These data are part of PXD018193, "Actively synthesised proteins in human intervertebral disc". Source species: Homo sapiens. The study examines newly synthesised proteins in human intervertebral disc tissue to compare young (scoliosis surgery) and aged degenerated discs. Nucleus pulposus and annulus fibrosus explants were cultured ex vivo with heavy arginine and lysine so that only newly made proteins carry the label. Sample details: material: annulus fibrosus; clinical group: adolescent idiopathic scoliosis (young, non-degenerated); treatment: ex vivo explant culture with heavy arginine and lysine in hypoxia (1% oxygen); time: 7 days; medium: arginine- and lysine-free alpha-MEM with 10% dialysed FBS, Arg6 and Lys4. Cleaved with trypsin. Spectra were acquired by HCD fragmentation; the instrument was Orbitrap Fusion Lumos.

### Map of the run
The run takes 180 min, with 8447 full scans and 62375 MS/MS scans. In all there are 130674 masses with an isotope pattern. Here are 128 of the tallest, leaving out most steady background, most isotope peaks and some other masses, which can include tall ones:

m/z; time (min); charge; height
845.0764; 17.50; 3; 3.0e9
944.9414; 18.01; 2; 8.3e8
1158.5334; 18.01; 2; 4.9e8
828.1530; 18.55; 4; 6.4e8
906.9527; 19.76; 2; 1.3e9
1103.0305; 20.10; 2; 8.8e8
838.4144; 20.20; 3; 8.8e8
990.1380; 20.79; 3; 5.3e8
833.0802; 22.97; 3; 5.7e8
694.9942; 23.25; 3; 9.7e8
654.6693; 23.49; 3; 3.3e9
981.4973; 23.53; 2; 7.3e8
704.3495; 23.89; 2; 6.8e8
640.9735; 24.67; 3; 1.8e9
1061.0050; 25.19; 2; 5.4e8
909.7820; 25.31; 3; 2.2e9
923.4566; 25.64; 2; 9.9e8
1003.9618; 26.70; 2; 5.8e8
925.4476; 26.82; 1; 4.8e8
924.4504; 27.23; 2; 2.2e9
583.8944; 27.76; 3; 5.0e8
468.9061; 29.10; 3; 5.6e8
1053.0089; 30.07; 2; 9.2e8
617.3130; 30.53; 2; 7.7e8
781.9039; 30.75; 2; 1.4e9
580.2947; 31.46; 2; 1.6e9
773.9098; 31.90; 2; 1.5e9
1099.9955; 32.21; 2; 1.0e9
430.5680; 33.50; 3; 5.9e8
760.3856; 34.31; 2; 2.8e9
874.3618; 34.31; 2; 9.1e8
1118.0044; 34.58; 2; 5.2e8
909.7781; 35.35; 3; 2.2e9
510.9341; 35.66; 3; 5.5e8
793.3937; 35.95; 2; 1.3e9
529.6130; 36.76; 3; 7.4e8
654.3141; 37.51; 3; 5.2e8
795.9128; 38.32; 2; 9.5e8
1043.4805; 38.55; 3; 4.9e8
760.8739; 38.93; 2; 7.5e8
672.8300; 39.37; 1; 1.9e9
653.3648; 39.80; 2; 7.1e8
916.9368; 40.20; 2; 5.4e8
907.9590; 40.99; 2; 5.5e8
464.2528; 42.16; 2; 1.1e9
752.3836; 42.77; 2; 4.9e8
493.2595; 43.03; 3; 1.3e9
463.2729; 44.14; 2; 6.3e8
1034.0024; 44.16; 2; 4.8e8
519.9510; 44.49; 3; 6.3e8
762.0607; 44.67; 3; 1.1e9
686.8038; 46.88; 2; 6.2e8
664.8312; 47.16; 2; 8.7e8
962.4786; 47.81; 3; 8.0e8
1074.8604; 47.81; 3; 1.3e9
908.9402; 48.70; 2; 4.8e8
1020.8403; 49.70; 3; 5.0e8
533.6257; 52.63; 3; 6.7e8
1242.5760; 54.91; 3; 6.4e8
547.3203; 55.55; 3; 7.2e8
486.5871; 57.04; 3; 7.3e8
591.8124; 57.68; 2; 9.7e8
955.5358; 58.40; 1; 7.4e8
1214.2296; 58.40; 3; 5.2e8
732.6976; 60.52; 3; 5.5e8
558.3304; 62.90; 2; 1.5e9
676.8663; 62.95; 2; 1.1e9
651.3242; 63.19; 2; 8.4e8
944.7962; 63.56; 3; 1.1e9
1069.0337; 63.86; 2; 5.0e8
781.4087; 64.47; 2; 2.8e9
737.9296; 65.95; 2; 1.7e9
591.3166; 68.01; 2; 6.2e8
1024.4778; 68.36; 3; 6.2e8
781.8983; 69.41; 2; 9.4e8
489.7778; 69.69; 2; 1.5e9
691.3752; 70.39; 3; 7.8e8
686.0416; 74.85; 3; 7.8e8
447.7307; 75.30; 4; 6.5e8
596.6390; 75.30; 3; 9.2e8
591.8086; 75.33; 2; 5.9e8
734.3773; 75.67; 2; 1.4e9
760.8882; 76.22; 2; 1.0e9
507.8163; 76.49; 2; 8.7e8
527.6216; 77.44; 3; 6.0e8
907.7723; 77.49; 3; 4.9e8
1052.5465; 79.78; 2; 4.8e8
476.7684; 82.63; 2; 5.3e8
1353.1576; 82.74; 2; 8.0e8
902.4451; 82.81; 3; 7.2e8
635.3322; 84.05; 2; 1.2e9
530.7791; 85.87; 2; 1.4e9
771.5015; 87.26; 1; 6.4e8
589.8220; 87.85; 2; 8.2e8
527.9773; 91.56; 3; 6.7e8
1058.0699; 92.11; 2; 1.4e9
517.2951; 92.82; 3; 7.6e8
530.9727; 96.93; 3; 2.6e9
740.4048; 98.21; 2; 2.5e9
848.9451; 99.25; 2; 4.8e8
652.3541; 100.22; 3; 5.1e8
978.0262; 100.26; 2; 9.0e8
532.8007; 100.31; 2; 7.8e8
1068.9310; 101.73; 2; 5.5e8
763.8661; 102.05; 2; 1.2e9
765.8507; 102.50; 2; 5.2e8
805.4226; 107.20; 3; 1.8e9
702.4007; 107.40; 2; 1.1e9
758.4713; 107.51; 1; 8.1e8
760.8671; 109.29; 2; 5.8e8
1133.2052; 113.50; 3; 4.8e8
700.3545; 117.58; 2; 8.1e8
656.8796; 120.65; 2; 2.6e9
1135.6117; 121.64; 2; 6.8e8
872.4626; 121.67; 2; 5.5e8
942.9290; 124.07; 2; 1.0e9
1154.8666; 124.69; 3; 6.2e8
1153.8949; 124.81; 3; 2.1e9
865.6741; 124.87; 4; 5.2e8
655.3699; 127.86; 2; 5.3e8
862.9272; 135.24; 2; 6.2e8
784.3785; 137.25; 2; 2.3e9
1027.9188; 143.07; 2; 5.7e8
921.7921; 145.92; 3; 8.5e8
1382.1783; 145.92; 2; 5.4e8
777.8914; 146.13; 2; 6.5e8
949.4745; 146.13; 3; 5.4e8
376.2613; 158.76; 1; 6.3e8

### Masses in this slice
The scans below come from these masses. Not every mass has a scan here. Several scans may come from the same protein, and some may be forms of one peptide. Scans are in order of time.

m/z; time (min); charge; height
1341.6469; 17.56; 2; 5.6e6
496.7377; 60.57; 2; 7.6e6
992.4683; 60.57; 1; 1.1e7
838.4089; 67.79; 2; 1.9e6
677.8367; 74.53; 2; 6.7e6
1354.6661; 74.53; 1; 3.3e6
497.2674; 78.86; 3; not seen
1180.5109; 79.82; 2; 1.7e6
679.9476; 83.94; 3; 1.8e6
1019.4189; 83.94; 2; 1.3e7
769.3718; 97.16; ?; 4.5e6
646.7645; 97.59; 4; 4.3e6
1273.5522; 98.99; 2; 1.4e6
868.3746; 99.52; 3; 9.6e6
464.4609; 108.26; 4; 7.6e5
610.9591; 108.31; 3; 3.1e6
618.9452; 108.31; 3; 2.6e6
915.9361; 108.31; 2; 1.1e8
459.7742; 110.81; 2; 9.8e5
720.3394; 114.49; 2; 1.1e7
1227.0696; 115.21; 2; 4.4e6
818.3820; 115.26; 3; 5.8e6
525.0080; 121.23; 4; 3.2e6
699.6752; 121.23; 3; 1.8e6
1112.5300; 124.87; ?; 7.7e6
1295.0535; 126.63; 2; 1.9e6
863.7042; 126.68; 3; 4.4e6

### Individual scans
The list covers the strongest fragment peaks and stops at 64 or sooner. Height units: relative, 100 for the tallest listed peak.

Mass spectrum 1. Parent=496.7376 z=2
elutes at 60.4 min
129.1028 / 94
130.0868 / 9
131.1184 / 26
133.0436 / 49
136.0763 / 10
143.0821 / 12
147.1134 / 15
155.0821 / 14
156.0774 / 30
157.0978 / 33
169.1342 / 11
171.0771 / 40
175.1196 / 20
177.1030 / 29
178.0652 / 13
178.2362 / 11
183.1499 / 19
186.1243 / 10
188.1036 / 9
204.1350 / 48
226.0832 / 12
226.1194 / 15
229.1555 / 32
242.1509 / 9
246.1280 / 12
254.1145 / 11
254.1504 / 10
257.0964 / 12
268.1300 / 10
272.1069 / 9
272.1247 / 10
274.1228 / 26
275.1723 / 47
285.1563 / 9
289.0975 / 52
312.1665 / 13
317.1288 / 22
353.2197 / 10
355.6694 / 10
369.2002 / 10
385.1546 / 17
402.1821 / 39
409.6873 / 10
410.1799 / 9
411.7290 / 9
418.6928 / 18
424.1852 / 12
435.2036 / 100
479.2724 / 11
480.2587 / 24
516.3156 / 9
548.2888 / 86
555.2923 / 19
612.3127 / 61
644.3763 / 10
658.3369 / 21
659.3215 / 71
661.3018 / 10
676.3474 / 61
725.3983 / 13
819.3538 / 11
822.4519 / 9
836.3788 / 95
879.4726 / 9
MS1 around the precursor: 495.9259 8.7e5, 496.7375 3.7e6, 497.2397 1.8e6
ID: [Carbamyl]-LC[Carbamidomethyl]QLC[Carbamidomethyl]AGK 0.85
Protein: Serotransferrin (TF, Q29443, Bos taurus), a common contaminant
Assignments: {"435.2036": "y(4)", "836.3788": "y(7)", "129.1028": "a(1)", "548.2888": "y(5)", "659.3215": "y(6)-NH3", "676.3474": "y(6)", "289.0975": "int C[Carbamidomethyl]Q", "133.0436": "C(cam) immonium", "204.1350": "y(2)", "275.1723": "y(3)", "402.1821": "int C[Carbamidomethyl]QL", "157.0978": "b(1)", "274.1228": "int LC[Carbamidomethyl]", "317.1288": "b(2)", "418.6928": "y(7)++", "147.1134": "y(1)", "246.1280": "int LC[Carbamidomethyl]-CO", "819.3538": "y(7)-NH3", "186.1243": "y(2)-H2O", "242.1509": "int QL", "130.0868": "y(1)-NH3", "410.1799": "y(7)-NH3++"}

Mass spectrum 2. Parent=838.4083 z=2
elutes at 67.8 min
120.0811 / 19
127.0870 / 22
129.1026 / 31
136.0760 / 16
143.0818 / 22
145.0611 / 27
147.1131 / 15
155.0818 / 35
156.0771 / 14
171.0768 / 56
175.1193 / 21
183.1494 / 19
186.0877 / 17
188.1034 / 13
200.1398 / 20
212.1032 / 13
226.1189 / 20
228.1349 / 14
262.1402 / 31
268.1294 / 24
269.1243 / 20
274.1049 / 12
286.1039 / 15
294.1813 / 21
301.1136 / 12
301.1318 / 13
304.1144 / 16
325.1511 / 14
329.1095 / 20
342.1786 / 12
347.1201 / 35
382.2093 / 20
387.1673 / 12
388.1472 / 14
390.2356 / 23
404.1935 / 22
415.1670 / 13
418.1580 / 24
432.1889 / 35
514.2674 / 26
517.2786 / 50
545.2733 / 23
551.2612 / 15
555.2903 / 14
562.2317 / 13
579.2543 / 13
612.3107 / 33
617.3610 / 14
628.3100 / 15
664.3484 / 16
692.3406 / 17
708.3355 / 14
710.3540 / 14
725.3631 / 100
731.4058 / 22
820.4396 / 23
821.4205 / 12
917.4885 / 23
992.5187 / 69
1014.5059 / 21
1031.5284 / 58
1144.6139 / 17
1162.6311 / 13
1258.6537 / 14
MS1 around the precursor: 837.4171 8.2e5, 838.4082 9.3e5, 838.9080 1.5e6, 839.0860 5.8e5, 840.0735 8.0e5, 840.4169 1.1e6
ID: [Carbamyl]-TSDANINWNNLKDK 0.90
Protein: Serotransferrin (TF, Q29443, Bos taurus), a common contaminant
Assignments: {"1031.5284": "y(8)", "347.1201": "b(3)", "262.1402": "y(2)", "129.1026": "y(1)-H2O", "145.0611": "b(1)", "418.1580": "b(4)", "917.4885": "y(7)", "390.2356": "y(3)", "731.4058": "y(6)", "1014.5059": "y(8)-NH3", "329.1095": "b(3)-H2O", "1144.6139": "y(9)", "147.1131": "y(1)", "388.1472": "int SDAN", "1258.6537": "y(10)", "617.3610": "y(5)", "301.1136": "int DAN", "342.1786": "int NIN", "274.1049": "int SDA"}

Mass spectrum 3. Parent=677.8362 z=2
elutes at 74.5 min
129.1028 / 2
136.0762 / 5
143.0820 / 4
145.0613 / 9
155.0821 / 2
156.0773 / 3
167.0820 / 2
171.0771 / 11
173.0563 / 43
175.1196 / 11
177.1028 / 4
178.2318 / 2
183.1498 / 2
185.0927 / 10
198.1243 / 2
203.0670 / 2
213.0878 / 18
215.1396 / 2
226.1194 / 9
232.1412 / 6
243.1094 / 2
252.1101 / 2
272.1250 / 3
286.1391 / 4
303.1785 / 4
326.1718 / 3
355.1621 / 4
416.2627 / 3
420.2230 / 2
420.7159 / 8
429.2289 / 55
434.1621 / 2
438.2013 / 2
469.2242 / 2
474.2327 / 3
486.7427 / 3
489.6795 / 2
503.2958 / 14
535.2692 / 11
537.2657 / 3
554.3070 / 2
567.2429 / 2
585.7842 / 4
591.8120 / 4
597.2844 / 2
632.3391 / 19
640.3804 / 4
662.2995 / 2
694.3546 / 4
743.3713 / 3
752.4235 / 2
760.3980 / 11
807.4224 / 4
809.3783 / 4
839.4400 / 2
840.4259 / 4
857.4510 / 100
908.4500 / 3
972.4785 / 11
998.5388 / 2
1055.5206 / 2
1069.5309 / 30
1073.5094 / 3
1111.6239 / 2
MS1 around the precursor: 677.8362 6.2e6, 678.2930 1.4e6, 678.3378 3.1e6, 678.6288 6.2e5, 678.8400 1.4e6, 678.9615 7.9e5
ID: [Carbamyl]-ELPDPQESIQR 0.90
Protein: Serotransferrin (TF, Q29443, Bos taurus), a common contaminant
Assignments: {"857.4510": "y(7)", "429.2289": "y(7)++", "173.0563": "b(1)", "1069.5309": "y(9)", "632.3391": "y(5)", "213.0878": "int PD", "503.2958": "y(4)", "972.4785": "y(8)", "535.2692": "y(9)++", "760.3980": "y(6)", "175.1196": "y(1)", "185.0927": "int PD-CO", "226.1194": "int PQ", "145.0613": "a(1)", "420.7159": "y(7)-NH3++", "355.1621": "int PQE", "286.1391": "b(2)", "591.8120": "y(10)++", "303.1785": "y(2)", "840.4259": "y(7)-NH3", "743.3713": "y(6)-NH3", "486.7427": "y(8)++", "326.1718": "int LPD", "416.2627": "y(3)", "420.2230": "y(7)-H2O++", "438.2013": "int PDPQ", "567.2429": "int PDPQE", "839.4400": "y(7)-H2O", "198.1243": "int PQ-CO"}

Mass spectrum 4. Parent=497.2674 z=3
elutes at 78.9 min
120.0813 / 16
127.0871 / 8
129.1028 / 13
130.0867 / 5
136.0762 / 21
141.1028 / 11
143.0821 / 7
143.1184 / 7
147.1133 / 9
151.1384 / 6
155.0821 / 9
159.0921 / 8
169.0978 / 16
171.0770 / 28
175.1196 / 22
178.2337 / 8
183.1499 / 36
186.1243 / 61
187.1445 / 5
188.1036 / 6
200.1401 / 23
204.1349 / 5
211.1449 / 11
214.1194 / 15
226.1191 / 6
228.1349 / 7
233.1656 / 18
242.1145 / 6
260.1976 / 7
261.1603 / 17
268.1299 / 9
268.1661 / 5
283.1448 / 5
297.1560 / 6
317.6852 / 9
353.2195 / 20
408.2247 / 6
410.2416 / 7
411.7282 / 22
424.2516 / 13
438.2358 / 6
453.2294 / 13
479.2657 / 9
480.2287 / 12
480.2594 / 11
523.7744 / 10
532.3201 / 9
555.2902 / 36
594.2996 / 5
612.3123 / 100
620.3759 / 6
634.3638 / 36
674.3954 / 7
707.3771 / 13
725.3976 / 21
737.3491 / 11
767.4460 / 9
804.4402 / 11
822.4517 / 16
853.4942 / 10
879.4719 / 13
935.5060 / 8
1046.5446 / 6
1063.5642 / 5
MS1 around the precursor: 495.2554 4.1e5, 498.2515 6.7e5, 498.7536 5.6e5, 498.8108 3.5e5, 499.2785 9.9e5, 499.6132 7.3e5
ID: NVNVQNFHISWK[Label:2H(4)] 0.98
Protein: Alpha-actinin-4 (ACTN4, O43707)
Assignments: {"186.1243": "a(2)", "555.2902": "b(5)", "120.0813": "F immonium", "214.1194": "b(2)", "424.2516": "y(3)", "804.4402": "y(6)-NH3", "523.7744": "y(8)-NH3++", "935.5060": "y(7)", "159.0921": "W immonium", "674.3954": "y(5)", "151.1384": "y(1)", "1046.5446": "y(8)-NH3", "1063.5642": "y(8)"}

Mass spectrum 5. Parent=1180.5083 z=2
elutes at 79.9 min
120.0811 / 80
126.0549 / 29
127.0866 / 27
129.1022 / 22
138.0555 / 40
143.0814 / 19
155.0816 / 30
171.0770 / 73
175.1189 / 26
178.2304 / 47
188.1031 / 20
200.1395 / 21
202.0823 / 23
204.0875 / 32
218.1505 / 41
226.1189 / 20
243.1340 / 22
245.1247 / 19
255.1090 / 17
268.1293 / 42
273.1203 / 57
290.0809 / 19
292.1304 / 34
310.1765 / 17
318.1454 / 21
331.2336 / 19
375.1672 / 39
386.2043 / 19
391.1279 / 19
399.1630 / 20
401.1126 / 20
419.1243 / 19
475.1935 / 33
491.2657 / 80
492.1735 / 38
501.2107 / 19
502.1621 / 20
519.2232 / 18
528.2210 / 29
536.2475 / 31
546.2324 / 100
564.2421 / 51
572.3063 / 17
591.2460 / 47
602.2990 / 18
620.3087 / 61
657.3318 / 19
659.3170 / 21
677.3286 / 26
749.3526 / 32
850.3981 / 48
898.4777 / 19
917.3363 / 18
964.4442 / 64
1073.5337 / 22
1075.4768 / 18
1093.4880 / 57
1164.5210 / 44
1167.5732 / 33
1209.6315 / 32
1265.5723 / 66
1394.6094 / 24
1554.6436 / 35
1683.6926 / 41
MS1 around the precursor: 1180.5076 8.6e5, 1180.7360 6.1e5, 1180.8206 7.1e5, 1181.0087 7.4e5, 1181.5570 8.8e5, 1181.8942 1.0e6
ID: SGFSGGAIEC[Carbamidomethyl]ETAENTEEC[Carbamidomethyl]IAK 0.99
Protein: Serotransferrin (TF, Q29443, Bos taurus), a common contaminant
Assignments: {"546.2324": "b(7)-H2O", "120.0811": "F immonium", "491.2657": "y(4)", "1265.5723": "y(11)", "964.4442": "y(8)", "620.3087": "y(5)", "273.1203": "int SGGA", "1093.4880": "y(9)", "564.2421": "b(7)", "850.3981": "y(7)", "1164.5210": "y(10)", "1683.6926": "y(14)", "218.1505": "y(2)", "1554.6436": "y(13)", "292.1304": "b(3)", "475.1935": "b(6)-H2O", "749.3526": "y(6)", "536.2475": "a(7)", "677.3286": "b(8)", "1394.6094": "y(12)", "202.0823": "int SGG", "129.1022": "y(1)-H2O", "243.1340": "int IE", "200.1395": "y(2)-H2O", "659.3170": "b(8)-H2O", "401.1126": "int EC[Carbamidomethyl]E-H2O", "419.1243": "int EC[Carbamidomethyl]E", "331.2336": "y(3)", "391.1279": "int C[Carbamidomethyl]ET", "290.0809": "int EC[Carbamidomethyl]", "602.2990": "y(5)-H2O", "1075.4768": "y(9)-H2O"}

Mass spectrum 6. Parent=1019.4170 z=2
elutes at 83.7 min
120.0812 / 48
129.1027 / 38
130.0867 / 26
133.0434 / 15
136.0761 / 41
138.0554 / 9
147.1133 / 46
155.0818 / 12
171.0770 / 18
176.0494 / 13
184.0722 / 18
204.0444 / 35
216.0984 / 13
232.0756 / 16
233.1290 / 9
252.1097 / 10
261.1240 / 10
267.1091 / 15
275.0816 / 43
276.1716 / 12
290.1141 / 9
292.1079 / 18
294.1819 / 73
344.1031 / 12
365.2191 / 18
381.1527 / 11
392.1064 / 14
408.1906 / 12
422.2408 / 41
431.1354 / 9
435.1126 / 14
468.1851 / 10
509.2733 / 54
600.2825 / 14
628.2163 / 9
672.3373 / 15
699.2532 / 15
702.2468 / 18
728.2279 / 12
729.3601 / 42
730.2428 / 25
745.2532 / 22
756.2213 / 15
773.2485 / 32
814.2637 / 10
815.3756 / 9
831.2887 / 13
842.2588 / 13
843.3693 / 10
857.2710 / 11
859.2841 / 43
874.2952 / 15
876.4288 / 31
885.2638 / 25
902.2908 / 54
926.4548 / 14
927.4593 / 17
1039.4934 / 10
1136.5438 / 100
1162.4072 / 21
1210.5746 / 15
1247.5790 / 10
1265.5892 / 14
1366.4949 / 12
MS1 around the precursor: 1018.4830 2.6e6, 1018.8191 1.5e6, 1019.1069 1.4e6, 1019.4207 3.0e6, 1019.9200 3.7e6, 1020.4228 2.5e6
ID: [Carbamyl]-C[Carbamidomethyl]AC[Carbamidomethyl]SNHEPYFGYSGAFK 0.90
Protein: Serotransferrin (TF, Q29443, Bos taurus), a common contaminant
Assignments: {"1136.5438": "y(10)", "294.1819": "y(2)", "509.2733": "y(5)", "902.2908": "b(7)", "120.0812": "F immonium", "147.1133": "y(1)", "275.0816": "b(2)", "729.3601": "y(7)", "422.2408": "y(4)", "136.0761": "Y immonium", "129.1027": "y(1)-H2O", "204.0444": "b(1)", "773.2485": "b(6)", "876.4288": "y(8)", "130.0867": "y(1)-NH3", "885.2638": "b(7)-NH3", "745.2532": "a(6)", "1162.4072": "b(9)", "365.2191": "y(3)", "232.0756": "int AC[Carbamidomethyl]", "672.3373": "y(6)", "756.2213": "b(6)-NH3", "874.2952": "a(7)", "133.0434": "C(cam) immonium", "267.1091": "int HE", "435.1126": "b(3)", "1265.5892": "y(11)", "176.0494": "a(1)", "216.0984": "int SGA", "1366.4949": "b(11)", "276.1716": "y(2)-H2O", "408.1906": "int PYF", "381.1527": "int NHE", "1247.5790": "y(11)-H2O", "468.1851": "int SNHE", "261.1240": "int PY", "1039.4934": "y(9)", "252.1097": "int NH", "233.1290": "int PY-CO"}

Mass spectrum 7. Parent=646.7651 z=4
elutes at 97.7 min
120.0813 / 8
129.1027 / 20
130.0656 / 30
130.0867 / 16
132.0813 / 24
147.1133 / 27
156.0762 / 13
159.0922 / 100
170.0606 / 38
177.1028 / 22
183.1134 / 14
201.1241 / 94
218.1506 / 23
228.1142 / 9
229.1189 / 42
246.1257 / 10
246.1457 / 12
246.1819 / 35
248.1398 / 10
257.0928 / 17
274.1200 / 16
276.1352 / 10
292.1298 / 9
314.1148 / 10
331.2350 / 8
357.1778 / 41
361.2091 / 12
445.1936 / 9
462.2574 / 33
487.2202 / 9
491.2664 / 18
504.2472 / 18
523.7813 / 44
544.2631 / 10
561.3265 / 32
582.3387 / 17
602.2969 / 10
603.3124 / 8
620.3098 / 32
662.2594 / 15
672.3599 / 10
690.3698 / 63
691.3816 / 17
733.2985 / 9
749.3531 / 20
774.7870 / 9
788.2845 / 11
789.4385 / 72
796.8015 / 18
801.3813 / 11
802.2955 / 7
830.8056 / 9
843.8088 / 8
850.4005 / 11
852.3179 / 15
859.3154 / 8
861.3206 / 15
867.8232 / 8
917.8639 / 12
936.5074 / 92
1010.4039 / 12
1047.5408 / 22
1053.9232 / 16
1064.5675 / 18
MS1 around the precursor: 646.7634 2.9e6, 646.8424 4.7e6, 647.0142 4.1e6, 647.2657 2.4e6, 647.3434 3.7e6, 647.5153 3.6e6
Against scan 5, this peptide measures about 224.03 Da heavier. The peaks in common include scan 5's y(2), y(3), y(4), y(5), y(6) and y(7).
ID: WSGFSGGAIEC[Carbamidomethyl]ETAENTEEC[Carbamidomethyl]IAK, carrying a calcium ion in place of two protons (+37.947 Da) at an undetermined site 0.90
Protein: Serotransferrin (TF, Q29443, Bos taurus), a common contaminant
Assignments: {"159.0922": "W immonium", "201.1241": "y(2)-NH3", "620.3098": "y(5)", "147.1133": "y(1)", "218.1506": "y(2)", "129.1027": "y(1)-H2O", "749.3531": "y(6)", "491.2664": "y(4)", "796.8015": "y(13)++", "274.1200": "b(2)", "1053.9232": "y(19)++", "130.0867": "y(1)-NH3", "852.3179": "y(14)-H2O++", "861.3206": "y(14)++", "1010.4039": "y(18)++", "917.8639": "y(15)++", "788.2845": "y(13)-NH3++", "850.4005": "y(7)", "246.1257": "a(2)", "602.2969": "y(5)-H2O", "292.1298": "int SGF", "120.0813": "F immonium", "331.2350": "y(3)"}

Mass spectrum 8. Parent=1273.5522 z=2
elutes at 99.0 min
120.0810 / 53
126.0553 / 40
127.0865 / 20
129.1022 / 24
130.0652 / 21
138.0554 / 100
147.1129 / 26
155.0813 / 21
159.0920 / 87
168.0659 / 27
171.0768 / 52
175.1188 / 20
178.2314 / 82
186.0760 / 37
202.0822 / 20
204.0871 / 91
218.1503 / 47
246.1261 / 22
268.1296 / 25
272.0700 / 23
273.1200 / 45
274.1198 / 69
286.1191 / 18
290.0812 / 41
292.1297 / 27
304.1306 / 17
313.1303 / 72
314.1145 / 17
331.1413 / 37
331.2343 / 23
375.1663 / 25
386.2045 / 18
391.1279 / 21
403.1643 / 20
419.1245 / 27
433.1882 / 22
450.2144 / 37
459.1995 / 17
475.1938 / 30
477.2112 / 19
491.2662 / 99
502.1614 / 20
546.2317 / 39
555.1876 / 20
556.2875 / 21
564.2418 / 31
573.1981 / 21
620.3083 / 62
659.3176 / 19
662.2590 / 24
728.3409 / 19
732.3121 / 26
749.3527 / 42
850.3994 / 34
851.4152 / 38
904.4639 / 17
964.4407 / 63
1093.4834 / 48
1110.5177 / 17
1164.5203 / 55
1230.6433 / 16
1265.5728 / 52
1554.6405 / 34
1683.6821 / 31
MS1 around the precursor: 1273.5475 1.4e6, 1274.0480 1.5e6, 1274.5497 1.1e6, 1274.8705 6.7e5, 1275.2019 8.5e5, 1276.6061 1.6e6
Against scan 7, the neutral mass is about 37.94 Da lighter. Recurring here: that scan's b(2), y(1), y(2), y(3), y(4), y(5), y(6) and y(7).
ID: WSGFSGGAIEC[Carbamidomethyl]ETAENTEEC[Carbamidomethyl]IAK 0.99
Protein: Serotransferrin (TF, Q29443, Bos taurus), a common contaminant
Assignments: {"491.2662": "y(4)", "159.0920": "W immonium", "313.1303": "b(3)-H2O", "274.1198": "b(2)", "964.4407": "y(8)", "620.3083": "y(5)", "1164.5203": "y(10)", "120.0810": "F immonium", "1265.5728": "y(11)", "1093.4834": "y(9)", "218.1503": "y(2)", "273.1200": "int SGGA", "749.3527": "y(6)", "290.0812": "int EC[Carbamidomethyl]", "331.1413": "b(3)", "850.3994": "y(7)", "1554.6405": "y(13)", "1683.6821": "y(14)", "419.1245": "int EC[Carbamidomethyl]E", "292.1297": "int SGF", "732.3121": "b(8)-H2O", "147.1129": "y(1)", "129.1022": "y(1)-H2O", "272.0700": "int EC[Carbamidomethyl]-H2O", "331.2343": "y(3)", "246.1261": "a(2)", "391.1279": "int C[Carbamidomethyl]ET", "403.1643": "int IEC[Carbamidomethyl]", "202.0822": "int SGG"}

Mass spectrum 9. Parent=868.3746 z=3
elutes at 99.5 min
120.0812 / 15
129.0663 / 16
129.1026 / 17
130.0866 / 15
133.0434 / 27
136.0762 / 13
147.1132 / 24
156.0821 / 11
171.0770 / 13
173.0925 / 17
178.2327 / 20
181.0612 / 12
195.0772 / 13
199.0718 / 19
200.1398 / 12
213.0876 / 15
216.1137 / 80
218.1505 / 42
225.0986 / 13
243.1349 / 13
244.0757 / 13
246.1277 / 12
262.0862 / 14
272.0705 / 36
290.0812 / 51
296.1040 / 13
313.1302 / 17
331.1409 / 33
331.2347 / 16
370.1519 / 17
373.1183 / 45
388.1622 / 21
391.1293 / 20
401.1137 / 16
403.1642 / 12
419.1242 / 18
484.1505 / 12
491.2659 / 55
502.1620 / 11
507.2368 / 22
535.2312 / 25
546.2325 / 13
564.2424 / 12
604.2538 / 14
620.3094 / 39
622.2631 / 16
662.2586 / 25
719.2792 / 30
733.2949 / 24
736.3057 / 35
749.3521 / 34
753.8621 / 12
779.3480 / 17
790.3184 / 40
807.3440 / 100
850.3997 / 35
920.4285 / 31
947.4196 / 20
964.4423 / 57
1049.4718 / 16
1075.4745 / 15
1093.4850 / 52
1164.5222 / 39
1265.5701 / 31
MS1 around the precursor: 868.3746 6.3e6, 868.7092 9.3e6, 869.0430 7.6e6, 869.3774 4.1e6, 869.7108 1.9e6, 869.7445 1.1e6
Relative to scan 8, this peptide measures about 57.01 Da heavier. The peaks in common include that scan's y(4), y(5), y(6), y(7), y(8), y(9), y(10) and y(11). Shifted by that mass: scan 8's b(2) to 331.1409, b(3) to 388.1622.
ID: [Carbamidomethyl]-WSGFSGGAIEC[Carbamidomethyl]ETAENTEEC[Carbamidomethyl]IAK 0.70
Protein: Serotransferrin (TF, Q29443, Bos taurus), a common contaminant, if the peptide is right
Assignments: {"807.3440": "b(8)", "216.1137": "a(1)", "964.4423": "y(8)", "491.2659": "y(4)", "1093.4850": "y(9)", "290.0812": "int EC[Carbamidomethyl]", "373.1183": "int C[Carbamidomethyl]ET-H2O", "218.1505": "y(2)", "620.3094": "y(5)", "1164.5222": "y(10)", "272.0705": "int EC[Carbamidomethyl]-H2O", "850.3997": "y(7)", "736.3057": "b(7)", "749.3521": "y(6)", "331.1409": "b(2)", "920.4285": "b(9)", "1265.5701": "y(11)", "133.0434": "C(cam) immonium", "535.2312": "b(4)", "147.1132": "y(1)", "507.2368": "a(4)", "388.1622": "b(3)", "947.4196": "y(8)-NH3", "391.1293": "int C[Carbamidomethyl]ET", "419.1242": "int EC[Carbamidomethyl]E", "129.1026": "y(1)-H2O", "173.0925": "int TA", "779.3480": "a(8)", "313.1302": "b(2)-H2O", "370.1519": "b(3)-H2O", "622.2631": "b(5)", "331.2347": "y(3)", "401.1137": "int EC[Carbamidomethyl]E-H2O", "129.0663": "int GA", "1049.4718": "b(10)", "130.0866": "y(1)-NH3", "1075.4745": "y(9)-H2O", "120.0812": "F immonium", "262.0862": "int EC[Carbamidomethyl]-CO", "604.2538": "b(5)-H2O", "243.1349": "int IE", "403.1642": "int IEC[Carbamidomethyl]", "200.1398": "y(2)-H2O"}

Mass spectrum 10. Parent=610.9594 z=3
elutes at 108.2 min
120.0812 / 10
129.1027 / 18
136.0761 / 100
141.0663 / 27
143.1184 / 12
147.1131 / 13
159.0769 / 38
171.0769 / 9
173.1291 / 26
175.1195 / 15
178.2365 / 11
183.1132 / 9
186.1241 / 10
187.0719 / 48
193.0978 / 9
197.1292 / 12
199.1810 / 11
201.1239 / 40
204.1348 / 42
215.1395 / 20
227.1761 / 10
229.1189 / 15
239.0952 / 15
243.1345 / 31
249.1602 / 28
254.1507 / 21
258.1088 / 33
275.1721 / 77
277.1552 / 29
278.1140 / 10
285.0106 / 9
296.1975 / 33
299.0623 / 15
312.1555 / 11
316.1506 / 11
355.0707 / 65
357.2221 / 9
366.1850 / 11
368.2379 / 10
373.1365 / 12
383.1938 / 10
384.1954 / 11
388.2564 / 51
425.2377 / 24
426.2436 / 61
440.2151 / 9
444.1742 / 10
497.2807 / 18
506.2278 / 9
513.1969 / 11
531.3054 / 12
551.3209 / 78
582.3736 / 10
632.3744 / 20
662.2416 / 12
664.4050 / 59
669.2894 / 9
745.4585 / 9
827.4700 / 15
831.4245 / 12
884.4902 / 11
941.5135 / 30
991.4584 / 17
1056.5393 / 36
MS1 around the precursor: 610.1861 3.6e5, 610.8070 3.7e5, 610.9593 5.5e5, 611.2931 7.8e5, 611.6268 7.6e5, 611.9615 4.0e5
ID: GEADAMSLDGGYLYIAGK 0.99
Protein: Serotransferrin (TF, Q29443, Bos taurus), a common contaminant
Assignments: {"136.0761": "Y immonium", "551.3209": "y(5)", "275.1721": "y(3)", "664.4050": "y(6)", "388.2564": "y(4)", "187.0719": "b(2)", "204.1348": "y(2)", "201.1239": "int SL", "159.0769": "a(2)", "1056.5393": "y(10)", "258.1088": "b(3)", "941.5135": "y(9)", "277.1552": "int YL", "249.1602": "int YL-CO", "173.1291": "int SL-CO", "129.1027": "y(1)-H2O", "827.4700": "y(7)", "229.1189": "int LD", "147.1131": "y(1)", "662.2416": "b(7)", "373.1365": "b(4)", "884.4902": "y(8)", "316.1506": "int SLD", "444.1742": "b(5)", "278.1140": "int GGY", "186.1241": "y(2)-H2O", "183.1132": "int SL-H2O"}

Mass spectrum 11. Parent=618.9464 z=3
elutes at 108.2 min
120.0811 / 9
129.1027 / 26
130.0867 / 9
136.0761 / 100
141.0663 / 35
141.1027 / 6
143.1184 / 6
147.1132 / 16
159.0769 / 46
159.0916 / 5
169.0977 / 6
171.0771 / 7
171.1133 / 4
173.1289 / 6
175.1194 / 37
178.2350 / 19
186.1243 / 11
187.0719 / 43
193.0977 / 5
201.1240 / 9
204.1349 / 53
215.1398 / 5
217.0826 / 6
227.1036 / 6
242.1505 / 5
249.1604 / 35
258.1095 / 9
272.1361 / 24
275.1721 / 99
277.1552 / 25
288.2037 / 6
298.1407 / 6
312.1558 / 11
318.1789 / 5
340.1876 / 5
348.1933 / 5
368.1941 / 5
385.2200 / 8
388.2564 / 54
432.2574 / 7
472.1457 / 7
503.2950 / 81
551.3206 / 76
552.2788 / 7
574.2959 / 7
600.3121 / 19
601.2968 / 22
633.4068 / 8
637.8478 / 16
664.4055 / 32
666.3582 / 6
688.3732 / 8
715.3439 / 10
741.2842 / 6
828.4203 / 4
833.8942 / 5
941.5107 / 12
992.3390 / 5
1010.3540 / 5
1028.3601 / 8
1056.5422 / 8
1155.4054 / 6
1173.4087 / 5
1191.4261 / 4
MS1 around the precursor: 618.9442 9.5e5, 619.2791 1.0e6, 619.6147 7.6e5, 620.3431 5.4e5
Relative to scan 10, the neutral mass is about 23.96 Da heavier. Shared peaks include scan 10's b(3), y(1), y(2), y(3), y(4), y(5), y(6) and y(9).
ID: GEADAMSLDGGYLYIAGK + an aluminium ion in place of three protons (+23.958 Da) (site open) 0.90
Protein: Serotransferrin (TF, Q29443, Bos taurus), a common contaminant
Assignments: {"136.0761": "Y immonium", "275.1721": "y(3)", "551.3206": "y(5)", "388.2564": "y(4)", "204.1349": "y(2)", "159.0769": "a(2)", "187.0719": "b(2)", "249.1604": "int YL-CO", "664.4055": "y(6)", "129.1027": "y(1)-H2O", "277.1552": "int YL", "147.1132": "y(1)", "941.5107": "y(9)", "186.1243": "y(2)-H2O", "258.1095": "b(3)", "201.1240": "int SL", "130.0867": "y(1)-NH3", "1028.3601": "b(11)", "173.1289": "int SL-CO", "242.1505": "int IAG", "1010.3540": "b(11)-H2O", "348.1933": "int YIA", "1173.4087": "b(12)-H2O", "1191.4261": "b(12)"}

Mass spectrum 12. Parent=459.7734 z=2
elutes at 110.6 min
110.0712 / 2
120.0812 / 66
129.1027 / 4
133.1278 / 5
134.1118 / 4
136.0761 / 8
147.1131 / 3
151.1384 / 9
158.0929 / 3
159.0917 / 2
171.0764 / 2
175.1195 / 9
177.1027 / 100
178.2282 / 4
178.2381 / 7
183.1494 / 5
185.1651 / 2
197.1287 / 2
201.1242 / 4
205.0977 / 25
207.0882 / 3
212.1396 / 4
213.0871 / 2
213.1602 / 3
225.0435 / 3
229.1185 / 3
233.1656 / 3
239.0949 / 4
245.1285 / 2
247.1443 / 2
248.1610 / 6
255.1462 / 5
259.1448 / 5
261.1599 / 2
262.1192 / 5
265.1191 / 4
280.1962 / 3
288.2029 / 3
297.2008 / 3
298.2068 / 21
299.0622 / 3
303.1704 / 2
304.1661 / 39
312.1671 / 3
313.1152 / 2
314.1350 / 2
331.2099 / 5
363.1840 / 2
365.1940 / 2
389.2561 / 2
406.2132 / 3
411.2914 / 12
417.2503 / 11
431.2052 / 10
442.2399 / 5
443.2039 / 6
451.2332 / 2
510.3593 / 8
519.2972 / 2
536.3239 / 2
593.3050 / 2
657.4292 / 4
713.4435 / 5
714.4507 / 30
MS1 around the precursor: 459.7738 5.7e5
ID: GFGFVLFK[Label:2H(4)] 0.99
Protein: Heterogeneous nuclear ribonucleoprotein D-like (HNRNPDL, O14979) (or a close relative)
Assignments: {"177.1027": "a(2)", "120.0812": "F immonium", "304.1661": "int GFV", "714.4507": "y(6)", "205.0977": "b(2)", "298.2068": "y(2)", "411.2914": "y(3)", "417.2503": "int GFVL", "151.1384": "y(1)", "510.3593": "y(4)", "262.1192": "b(3)", "133.1278": "y(1)-H2O", "657.4292": "y(5)", "134.1118": "y(1)-NH3", "233.1656": "int LF-CO", "213.1602": "int VL", "280.1962": "y(2)-H2O", "185.1651": "int VL-CO", "247.1443": "int FV", "261.1599": "int LF", "451.2332": "int FGFV"}

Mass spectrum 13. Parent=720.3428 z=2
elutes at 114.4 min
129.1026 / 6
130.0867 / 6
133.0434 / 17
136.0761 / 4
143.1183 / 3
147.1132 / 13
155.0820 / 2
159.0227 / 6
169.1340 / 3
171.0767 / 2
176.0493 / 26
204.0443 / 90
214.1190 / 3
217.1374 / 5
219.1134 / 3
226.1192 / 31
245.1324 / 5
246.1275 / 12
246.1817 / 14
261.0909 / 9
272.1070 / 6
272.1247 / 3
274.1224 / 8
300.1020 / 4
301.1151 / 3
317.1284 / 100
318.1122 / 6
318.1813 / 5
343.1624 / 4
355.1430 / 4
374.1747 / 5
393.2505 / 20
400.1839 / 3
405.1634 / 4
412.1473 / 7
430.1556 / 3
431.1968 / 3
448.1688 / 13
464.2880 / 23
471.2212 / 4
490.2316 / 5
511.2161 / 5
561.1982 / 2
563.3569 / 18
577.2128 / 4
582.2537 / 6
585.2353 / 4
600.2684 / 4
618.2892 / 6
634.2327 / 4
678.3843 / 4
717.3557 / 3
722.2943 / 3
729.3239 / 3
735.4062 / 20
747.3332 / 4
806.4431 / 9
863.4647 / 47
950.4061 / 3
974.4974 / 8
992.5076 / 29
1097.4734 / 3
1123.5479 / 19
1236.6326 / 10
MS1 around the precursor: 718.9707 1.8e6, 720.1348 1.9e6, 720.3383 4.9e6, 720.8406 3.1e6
ID: [Carbamyl]-C[Carbamidomethyl]LMEGAGDVAFVK 0.90
Protein: Serotransferrin (TF, Q29443, Bos taurus), a common contaminant
Assignments: {"317.1284": "b(2)", "204.0443": "b(1)", "863.4647": "y(9)", "992.5076": "y(10)", "176.0493": "a(1)", "464.2880": "y(4)", "393.2505": "y(3)", "735.4062": "y(7)", "1123.5479": "y(11)", "563.3569": "y(5)", "133.0434": "C(cam) immonium", "246.1817": "y(2)", "448.1688": "b(3)", "147.1132": "y(1)", "1236.6326": "y(12)", "806.4431": "y(8)", "261.0909": "int ME", "974.4974": "y(10)-H2O", "129.1026": "y(1)-H2O", "130.0867": "y(1)-NH3", "318.1122": "int MEG", "217.1374": "int LM-CO", "374.1747": "int LME", "245.1324": "int LM", "318.1813": "int VAF", "343.1624": "int AGDV", "634.2327": "b(5)", "577.2128": "b(4)", "678.3843": "y(6)", "300.1020": "int MEG-H2O", "219.1134": "int AF", "301.1151": "int GAGD", "272.1247": "int GDV", "431.1968": "int LMEG", "430.1556": "b(3)-H2O"}

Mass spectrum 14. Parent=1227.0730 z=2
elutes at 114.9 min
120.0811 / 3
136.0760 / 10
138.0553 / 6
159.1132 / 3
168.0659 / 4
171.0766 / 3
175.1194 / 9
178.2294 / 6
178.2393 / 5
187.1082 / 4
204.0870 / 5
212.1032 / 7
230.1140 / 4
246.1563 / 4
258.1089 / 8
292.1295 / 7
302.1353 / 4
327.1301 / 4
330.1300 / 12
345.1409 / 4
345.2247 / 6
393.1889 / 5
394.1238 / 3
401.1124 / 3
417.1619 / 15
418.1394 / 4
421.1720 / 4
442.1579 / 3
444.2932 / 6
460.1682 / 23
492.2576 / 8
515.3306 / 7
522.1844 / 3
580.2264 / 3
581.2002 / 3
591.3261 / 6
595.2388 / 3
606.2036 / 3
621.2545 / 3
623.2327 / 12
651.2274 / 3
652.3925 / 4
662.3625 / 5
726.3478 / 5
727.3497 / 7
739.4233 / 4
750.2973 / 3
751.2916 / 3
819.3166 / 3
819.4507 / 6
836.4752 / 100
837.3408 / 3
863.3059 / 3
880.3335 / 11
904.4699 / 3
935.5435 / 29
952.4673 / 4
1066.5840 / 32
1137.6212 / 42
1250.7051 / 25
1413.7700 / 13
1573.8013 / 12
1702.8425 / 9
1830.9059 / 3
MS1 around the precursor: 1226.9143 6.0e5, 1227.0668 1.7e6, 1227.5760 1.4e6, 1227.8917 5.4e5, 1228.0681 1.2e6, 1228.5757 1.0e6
ID: [Carbamyl]-SVDDYQEC[Carbamidomethyl]YLAMVPSHAVVAR 0.85
Protein: Serotransferrin (TF, Q29443, Bos taurus), a common contaminant
Assignments: {"836.4752": "y(8)", "1137.6212": "y(11)", "1066.5840": "y(10)", "935.5435": "y(9)", "1250.7051": "y(12)", "460.1682": "b(4)", "1413.7700": "y(13)", "1573.8013": "y(14)", "623.2327": "b(5)", "330.1300": "int VDD", "880.3335": "b(7)", "136.0760": "Y immonium", "1702.8425": "y(15)", "175.1194": "y(1)", "492.2576": "int PSHAV", "258.1089": "int QE", "212.1032": "b(2)-H2O", "515.3306": "y(5)", "292.1295": "int YQ", "819.4507": "y(8)-NH3", "591.3261": "int PSHAVV", "345.2247": "y(3)", "444.2932": "y(4)", "393.1889": "int PSHA", "418.1394": "int QEC[Carbamidomethyl]", "421.1720": "int YQE", "246.1563": "y(2)", "327.1301": "b(3)-H2O", "230.1140": "b(2)", "739.4233": "y(7)", "652.3925": "y(6)", "345.1409": "b(3)", "522.1844": "int DDYQ", "394.1238": "int DDY", "863.3059": "b(7)-NH3", "1830.9059": "y(16)", "751.2916": "b(6)", "595.2388": "a(5)", "581.2002": "int YQEC[Carbamidomethyl]", "442.1579": "b(4)-H2O"}

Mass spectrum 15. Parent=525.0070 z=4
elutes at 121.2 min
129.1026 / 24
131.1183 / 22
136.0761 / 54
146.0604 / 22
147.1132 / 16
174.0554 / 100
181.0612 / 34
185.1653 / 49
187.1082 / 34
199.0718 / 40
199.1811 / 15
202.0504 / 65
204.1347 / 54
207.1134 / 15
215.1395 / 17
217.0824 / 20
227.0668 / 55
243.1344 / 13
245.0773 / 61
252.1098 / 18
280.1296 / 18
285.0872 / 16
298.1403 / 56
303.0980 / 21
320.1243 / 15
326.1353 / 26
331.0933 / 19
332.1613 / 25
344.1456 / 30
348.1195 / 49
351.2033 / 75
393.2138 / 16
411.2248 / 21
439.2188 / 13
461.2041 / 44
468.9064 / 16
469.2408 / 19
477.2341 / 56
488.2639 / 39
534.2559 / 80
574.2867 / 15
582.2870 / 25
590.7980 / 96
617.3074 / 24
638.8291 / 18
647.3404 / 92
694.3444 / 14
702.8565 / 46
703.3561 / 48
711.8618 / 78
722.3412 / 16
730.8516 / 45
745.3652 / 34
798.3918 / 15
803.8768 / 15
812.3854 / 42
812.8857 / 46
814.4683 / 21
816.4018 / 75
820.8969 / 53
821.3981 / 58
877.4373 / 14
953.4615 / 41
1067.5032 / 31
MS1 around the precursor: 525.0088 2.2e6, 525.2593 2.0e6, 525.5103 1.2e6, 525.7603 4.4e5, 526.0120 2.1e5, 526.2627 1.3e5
ID: EDVIW[Dioxidation]ELLNHAQEHFGK 0.90
Protein: Serotransferrin (TF, Q29443, Bos taurus), a common contaminant
Assignments: {"590.7980": "y(10)++", "647.3404": "y(11)++", "534.2559": "y(9)++", "711.8618": "y(12)++", "351.2033": "y(3)", "816.4018": "y(7)", "245.0773": "b(2)", "821.3981": "y(13)++ M+1", "477.2341": "y(8)++", "227.0668": "b(2)-H2O", "204.1347": "y(2)", "820.8969": "y(13)++", "348.1195": "int W[Dioxidation]E", "703.3561": "y(12)-H2O++ M+1", "812.8857": "y(13)-NH3++ M+1", "702.8565": "y(12)-H2O++", "461.2041": "int IW[Dioxidation]E", "812.3854": "y(13)-NH3++", "953.4615": "y(8)", "488.2639": "y(4)", "187.1082": "y(2)-NH3", "745.3652": "y(6)", "1067.5032": "y(9)", "344.1456": "b(3)", "326.1353": "b(3)-H2O", "582.2870": "y(10)-NH3++", "332.1613": "int IW[Dioxidation]", "129.1026": "y(1)-H2O", "617.3074": "y(5)", "217.0824": "a(2)", "638.8291": "y(11)-NH3++", "252.1098": "int NH", "215.1395": "int EL-CO", "147.1132": "y(1)", "320.1243": "int W[Dioxidation]E-CO", "574.2867": "int IW[Dioxidation]EL", "798.3918": "y(7)-H2O", "877.4373": "y(14)++", "243.1344": "int EL", "439.2188": "b(4)-H2O"}

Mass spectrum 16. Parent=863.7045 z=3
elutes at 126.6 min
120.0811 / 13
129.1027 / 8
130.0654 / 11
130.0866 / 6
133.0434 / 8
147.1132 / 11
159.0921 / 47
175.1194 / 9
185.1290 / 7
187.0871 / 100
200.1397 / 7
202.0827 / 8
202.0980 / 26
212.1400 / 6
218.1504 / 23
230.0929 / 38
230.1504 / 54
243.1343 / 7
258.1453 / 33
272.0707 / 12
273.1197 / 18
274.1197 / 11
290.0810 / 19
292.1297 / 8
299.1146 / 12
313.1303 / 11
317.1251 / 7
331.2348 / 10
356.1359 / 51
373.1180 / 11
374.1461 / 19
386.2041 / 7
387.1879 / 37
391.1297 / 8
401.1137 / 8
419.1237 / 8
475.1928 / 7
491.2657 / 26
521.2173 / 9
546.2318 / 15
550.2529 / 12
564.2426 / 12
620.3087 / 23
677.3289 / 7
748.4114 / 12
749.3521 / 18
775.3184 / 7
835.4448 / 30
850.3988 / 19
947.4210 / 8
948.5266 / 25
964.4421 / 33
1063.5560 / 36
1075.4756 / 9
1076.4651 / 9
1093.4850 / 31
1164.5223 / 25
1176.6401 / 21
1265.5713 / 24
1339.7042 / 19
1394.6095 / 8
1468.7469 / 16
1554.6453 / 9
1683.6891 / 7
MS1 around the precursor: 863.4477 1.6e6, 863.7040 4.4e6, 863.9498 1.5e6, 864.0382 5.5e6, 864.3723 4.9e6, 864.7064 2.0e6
Relative to scan 8, this peptide measures about 43.00 Da heavier. Recurring here: scan 8's y(6), y(7), y(8), y(9), y(10), y(11), y(13) and y(14). Moved by the same mass: that scan's b(2) to 317.1251, b(3) to 374.1461.
ID: [Carbamyl]-WSGFSGGAIEC[Carbamidomethyl]ETAENTEEC[Carbamidomethyl]IAK 0.90
Protein: Serotransferrin (TF, Q29443, Bos taurus), a common contaminant
Assignments: {"356.1359": "b(3)-H2O", "159.0921": "W immonium", "230.0929": "b(1)", "964.4421": "y(8)", "1093.4850": "y(9)", "202.0980": "a(1)", "491.2657": "y(4)", "1164.5223": "y(10)", "1265.5713": "y(11)", "218.1504": "y(2)", "620.3087": "y(5)", "850.3988": "y(7)", "374.1461": "b(3)", "290.0810": "int EC[Carbamidomethyl]", "749.3521": "y(6)", "273.1197": "int SGGA", "120.0811": "F immonium", "299.1146": "b(2)-H2O", "272.0707": "int EC[Carbamidomethyl]-H2O", "373.1180": "int C[Carbamidomethyl]ET-H2O", "147.1132": "y(1)", "274.1197": "int SGF-H2O", "331.2348": "y(3)", "521.2173": "b(4)", "1554.6453": "y(13)", "1076.4651": "y(9)-NH3", "1075.4756": "y(9)-H2O", "292.1297": "int SGF", "133.0434": "C(cam) immonium", "947.4210": "y(8)-NH3", "1394.6095": "y(12)", "401.1137": "int EC[Carbamidomethyl]E-H2O", "391.1297": "int C[Carbamidomethyl]ET", "129.1027": "y(1)-H2O", "202.0827": "int SGG", "419.1237": "int EC[Carbamidomethyl]E", "1683.6891": "y(14)", "243.1343": "int IE", "775.3184": "b(8)-H2O", "185.1290": "int AI", "317.1251": "b(2)", "200.1397": "y(2)-H2O", "130.0866": "y(1)-NH3"}

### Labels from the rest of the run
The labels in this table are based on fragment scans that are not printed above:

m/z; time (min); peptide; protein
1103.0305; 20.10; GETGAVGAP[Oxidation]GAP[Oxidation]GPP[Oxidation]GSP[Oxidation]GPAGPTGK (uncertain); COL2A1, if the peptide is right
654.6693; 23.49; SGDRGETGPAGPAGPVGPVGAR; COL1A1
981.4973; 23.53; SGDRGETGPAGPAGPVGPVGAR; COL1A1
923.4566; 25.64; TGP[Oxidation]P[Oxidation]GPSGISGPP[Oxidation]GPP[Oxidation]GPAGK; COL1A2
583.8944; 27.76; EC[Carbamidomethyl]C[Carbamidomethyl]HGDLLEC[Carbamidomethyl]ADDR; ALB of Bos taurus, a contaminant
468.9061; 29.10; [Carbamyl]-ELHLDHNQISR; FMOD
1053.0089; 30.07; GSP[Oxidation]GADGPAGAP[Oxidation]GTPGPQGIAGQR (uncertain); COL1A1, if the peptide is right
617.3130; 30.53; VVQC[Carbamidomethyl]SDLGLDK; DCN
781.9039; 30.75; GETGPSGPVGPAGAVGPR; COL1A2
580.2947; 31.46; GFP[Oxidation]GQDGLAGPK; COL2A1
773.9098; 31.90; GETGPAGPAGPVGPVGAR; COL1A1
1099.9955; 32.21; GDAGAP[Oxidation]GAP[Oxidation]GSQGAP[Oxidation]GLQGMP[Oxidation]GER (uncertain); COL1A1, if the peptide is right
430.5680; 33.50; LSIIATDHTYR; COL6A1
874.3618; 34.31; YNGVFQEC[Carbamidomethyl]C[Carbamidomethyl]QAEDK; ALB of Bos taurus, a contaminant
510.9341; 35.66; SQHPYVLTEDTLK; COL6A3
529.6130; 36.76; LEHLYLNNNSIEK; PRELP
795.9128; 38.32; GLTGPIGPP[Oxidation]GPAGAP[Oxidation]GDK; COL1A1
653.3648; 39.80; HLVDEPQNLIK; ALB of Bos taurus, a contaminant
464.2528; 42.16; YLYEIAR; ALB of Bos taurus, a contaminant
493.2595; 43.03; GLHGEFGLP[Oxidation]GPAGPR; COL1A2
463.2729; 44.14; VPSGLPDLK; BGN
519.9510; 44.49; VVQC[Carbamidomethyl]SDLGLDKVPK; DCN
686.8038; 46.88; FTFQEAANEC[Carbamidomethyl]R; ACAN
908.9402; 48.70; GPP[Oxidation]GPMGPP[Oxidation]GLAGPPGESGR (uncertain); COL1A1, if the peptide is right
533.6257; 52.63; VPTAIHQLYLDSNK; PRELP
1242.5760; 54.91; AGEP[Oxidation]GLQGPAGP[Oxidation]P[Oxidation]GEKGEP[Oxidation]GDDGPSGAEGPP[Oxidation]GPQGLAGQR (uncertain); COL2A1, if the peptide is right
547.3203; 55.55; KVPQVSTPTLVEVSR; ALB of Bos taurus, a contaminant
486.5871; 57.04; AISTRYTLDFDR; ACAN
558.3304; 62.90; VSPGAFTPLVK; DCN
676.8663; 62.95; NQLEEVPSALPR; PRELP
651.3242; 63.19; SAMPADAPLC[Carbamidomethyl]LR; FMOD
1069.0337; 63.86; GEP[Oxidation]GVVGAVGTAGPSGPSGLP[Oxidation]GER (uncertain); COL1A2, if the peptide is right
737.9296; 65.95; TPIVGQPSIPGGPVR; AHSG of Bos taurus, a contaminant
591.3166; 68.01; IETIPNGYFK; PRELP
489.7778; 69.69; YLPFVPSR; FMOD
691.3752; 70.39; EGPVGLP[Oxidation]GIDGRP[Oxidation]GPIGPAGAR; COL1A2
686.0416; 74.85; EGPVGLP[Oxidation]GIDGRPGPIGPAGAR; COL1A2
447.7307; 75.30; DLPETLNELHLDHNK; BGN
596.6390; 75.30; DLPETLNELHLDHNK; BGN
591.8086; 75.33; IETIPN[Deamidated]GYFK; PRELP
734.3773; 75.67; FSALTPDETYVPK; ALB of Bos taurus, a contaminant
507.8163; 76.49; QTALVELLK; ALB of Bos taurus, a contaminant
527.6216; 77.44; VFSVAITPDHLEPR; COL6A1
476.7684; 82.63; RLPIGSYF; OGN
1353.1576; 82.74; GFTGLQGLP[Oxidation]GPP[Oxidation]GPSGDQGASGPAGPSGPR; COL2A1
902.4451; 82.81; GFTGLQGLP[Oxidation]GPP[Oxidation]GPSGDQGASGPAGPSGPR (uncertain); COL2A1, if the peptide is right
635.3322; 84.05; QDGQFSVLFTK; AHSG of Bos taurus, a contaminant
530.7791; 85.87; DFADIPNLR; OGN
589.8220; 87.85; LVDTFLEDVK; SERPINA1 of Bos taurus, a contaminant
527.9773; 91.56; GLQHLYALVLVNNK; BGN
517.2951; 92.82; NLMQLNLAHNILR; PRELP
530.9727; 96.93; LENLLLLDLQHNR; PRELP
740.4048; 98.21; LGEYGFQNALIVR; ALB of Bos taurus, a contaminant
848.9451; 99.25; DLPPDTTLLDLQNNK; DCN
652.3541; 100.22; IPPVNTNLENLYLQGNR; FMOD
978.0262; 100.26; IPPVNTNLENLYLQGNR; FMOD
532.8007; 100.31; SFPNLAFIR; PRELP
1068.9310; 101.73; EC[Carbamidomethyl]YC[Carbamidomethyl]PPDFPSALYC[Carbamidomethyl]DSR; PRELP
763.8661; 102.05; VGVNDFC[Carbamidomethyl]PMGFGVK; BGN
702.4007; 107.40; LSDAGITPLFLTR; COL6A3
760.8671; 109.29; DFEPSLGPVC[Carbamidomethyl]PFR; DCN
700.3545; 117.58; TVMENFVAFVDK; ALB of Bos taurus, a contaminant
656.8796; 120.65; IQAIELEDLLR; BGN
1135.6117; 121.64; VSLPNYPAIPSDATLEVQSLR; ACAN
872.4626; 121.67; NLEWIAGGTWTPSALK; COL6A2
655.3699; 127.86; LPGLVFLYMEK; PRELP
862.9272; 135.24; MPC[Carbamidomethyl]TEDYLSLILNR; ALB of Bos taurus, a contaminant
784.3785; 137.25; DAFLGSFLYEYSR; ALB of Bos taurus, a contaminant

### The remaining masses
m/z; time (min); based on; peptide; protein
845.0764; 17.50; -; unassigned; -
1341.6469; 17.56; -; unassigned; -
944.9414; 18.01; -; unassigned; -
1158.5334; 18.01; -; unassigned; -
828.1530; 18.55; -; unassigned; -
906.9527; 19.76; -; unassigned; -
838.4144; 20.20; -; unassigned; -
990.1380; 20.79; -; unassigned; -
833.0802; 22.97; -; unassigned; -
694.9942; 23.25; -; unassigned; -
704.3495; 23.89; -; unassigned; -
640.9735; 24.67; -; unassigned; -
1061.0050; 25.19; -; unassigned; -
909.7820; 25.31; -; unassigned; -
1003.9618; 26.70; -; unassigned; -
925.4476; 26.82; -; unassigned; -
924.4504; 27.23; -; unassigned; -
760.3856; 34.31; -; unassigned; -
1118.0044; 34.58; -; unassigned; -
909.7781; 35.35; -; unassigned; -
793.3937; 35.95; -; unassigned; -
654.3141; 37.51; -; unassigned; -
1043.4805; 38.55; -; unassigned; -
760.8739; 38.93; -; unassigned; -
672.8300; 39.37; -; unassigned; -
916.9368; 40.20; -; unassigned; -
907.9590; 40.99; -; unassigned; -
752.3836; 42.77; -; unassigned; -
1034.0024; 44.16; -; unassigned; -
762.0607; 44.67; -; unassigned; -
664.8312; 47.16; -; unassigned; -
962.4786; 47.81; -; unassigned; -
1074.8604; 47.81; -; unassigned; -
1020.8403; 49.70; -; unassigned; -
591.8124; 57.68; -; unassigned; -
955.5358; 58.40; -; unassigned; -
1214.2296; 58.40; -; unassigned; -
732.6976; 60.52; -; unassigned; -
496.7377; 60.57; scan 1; [Carbamyl]-LC[Carbamidomethyl]QLC[Carbamidomethyl]AGK; TF of Bos taurus, a contaminant
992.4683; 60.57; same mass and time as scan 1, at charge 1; [Carbamyl]-LC[Carbamidomethyl]QLC[Carbamidomethyl]AGK; TF of Bos taurus, a contaminant
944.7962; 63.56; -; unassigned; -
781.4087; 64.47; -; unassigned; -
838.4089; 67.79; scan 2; [Carbamyl]-TSDANINWNNLKDK; TF of Bos taurus, a contaminant
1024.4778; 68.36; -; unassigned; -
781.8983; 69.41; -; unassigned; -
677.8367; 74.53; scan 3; [Carbamyl]-ELPDPQESIQR; TF of Bos taurus, a contaminant
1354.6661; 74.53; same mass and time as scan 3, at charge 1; [Carbamyl]-ELPDPQESIQR; TF of Bos taurus, a contaminant
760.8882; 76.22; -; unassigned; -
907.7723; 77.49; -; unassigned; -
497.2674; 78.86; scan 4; NVNVQNFHISWK[Label:2H(4)]; ACTN4
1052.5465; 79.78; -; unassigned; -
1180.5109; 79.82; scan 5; SGFSGGAIEC[Carbamidomethyl]ETAENTEEC[Carbamidomethyl]IAK; TF of Bos taurus, a contaminant
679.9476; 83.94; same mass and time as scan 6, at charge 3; [Carbamyl]-C[Carbamidomethyl]AC[Carbamidomethyl]SNHEPYFGYSGAFK; TF of Bos taurus, a contaminant
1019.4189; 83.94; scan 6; [Carbamyl]-C[Carbamidomethyl]AC[Carbamidomethyl]SNHEPYFGYSGAFK; TF of Bos taurus, a contaminant
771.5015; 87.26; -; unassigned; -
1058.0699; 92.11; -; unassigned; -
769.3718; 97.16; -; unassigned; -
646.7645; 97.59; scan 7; WSGFSGGAIEC[Carbamidomethyl]ETAENTEEC[Carbamidomethyl]IAK with a calcium ion in place of two protons (+37.947 Da) (unlocalised); TF of Bos taurus, a contaminant
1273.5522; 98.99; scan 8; WSGFSGGAIEC[Carbamidomethyl]ETAENTEEC[Carbamidomethyl]IAK; TF of Bos taurus, a contaminant
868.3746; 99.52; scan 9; [Carbamidomethyl]-WSGFSGGAIEC[Carbamidomethyl]ETAENTEEC[Carbamidomethyl]IAK (uncertain); TF of Bos taurus, a contaminant, if the peptide is right
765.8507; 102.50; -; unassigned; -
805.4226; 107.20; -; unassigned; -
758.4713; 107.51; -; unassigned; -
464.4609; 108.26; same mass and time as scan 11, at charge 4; GEADAMSLDGGYLYIAGK + an aluminium ion in place of three protons (+23.958 Da) (site open); TF of Bos taurus, a contaminant
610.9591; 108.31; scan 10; GEADAMSLDGGYLYIAGK; TF of Bos taurus, a contaminant
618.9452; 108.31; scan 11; GEADAMSLDGGYLYIAGK with an aluminium ion in place of three protons (+23.958 Da) (unlocalised); TF of Bos taurus, a contaminant
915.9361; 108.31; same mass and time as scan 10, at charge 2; GEADAMSLDGGYLYIAGK; TF of Bos taurus, a contaminant
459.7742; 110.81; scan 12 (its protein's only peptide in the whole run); GFGFVLFK[Label:2H(4)]; HNRNPDL (or a close relative) (rests on one peptide)
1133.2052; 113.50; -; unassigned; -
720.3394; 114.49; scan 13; [Carbamyl]-C[Carbamidomethyl]LMEGAGDVAFVK; TF of Bos taurus, a contaminant
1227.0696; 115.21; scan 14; [Carbamyl]-SVDDYQEC[Carbamidomethyl]YLAMVPSHAVVAR; TF of Bos taurus, a contaminant
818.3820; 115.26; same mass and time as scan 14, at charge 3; [Carbamyl]-SVDDYQEC[Carbamidomethyl]YLAMVPSHAVVAR; TF of Bos taurus, a contaminant
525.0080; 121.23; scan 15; EDVIW[Dioxidation]ELLNHAQEHFGK; TF of Bos taurus, a contaminant
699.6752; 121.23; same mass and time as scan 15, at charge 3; EDVIW[Dioxidation]ELLNHAQEHFGK; TF of Bos taurus, a contaminant
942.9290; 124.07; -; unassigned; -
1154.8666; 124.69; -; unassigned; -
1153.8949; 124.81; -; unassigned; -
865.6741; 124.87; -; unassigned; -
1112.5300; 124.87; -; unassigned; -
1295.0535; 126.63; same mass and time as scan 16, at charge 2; [Carbamyl]-WSGFSGGAIEC[Carbamidomethyl]ETAENTEEC[Carbamidomethyl]IAK; TF of Bos taurus, a contaminant
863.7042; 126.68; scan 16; [Carbamyl]-WSGFSGGAIEC[Carbamidomethyl]ETAENTEEC[Carbamidomethyl]IAK; TF of Bos taurus, a contaminant
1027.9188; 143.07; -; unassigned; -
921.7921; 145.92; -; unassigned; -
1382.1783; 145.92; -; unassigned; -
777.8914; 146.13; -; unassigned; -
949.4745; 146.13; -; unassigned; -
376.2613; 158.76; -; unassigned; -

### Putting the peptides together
- Scans 1, 2, 3, 5, 6, 7, 8, 10, 11, 13, 14, 15 and 16: 10 peptides of Serotransferrin (TF, Q29443, Bos taurus), a common contaminant. These scans cover residues 156-166, 188-195, 200-229, 257-277, 283-299, 380-402, 406-423 and 457-470 of its 704 residues. Scan 9 may belong here too.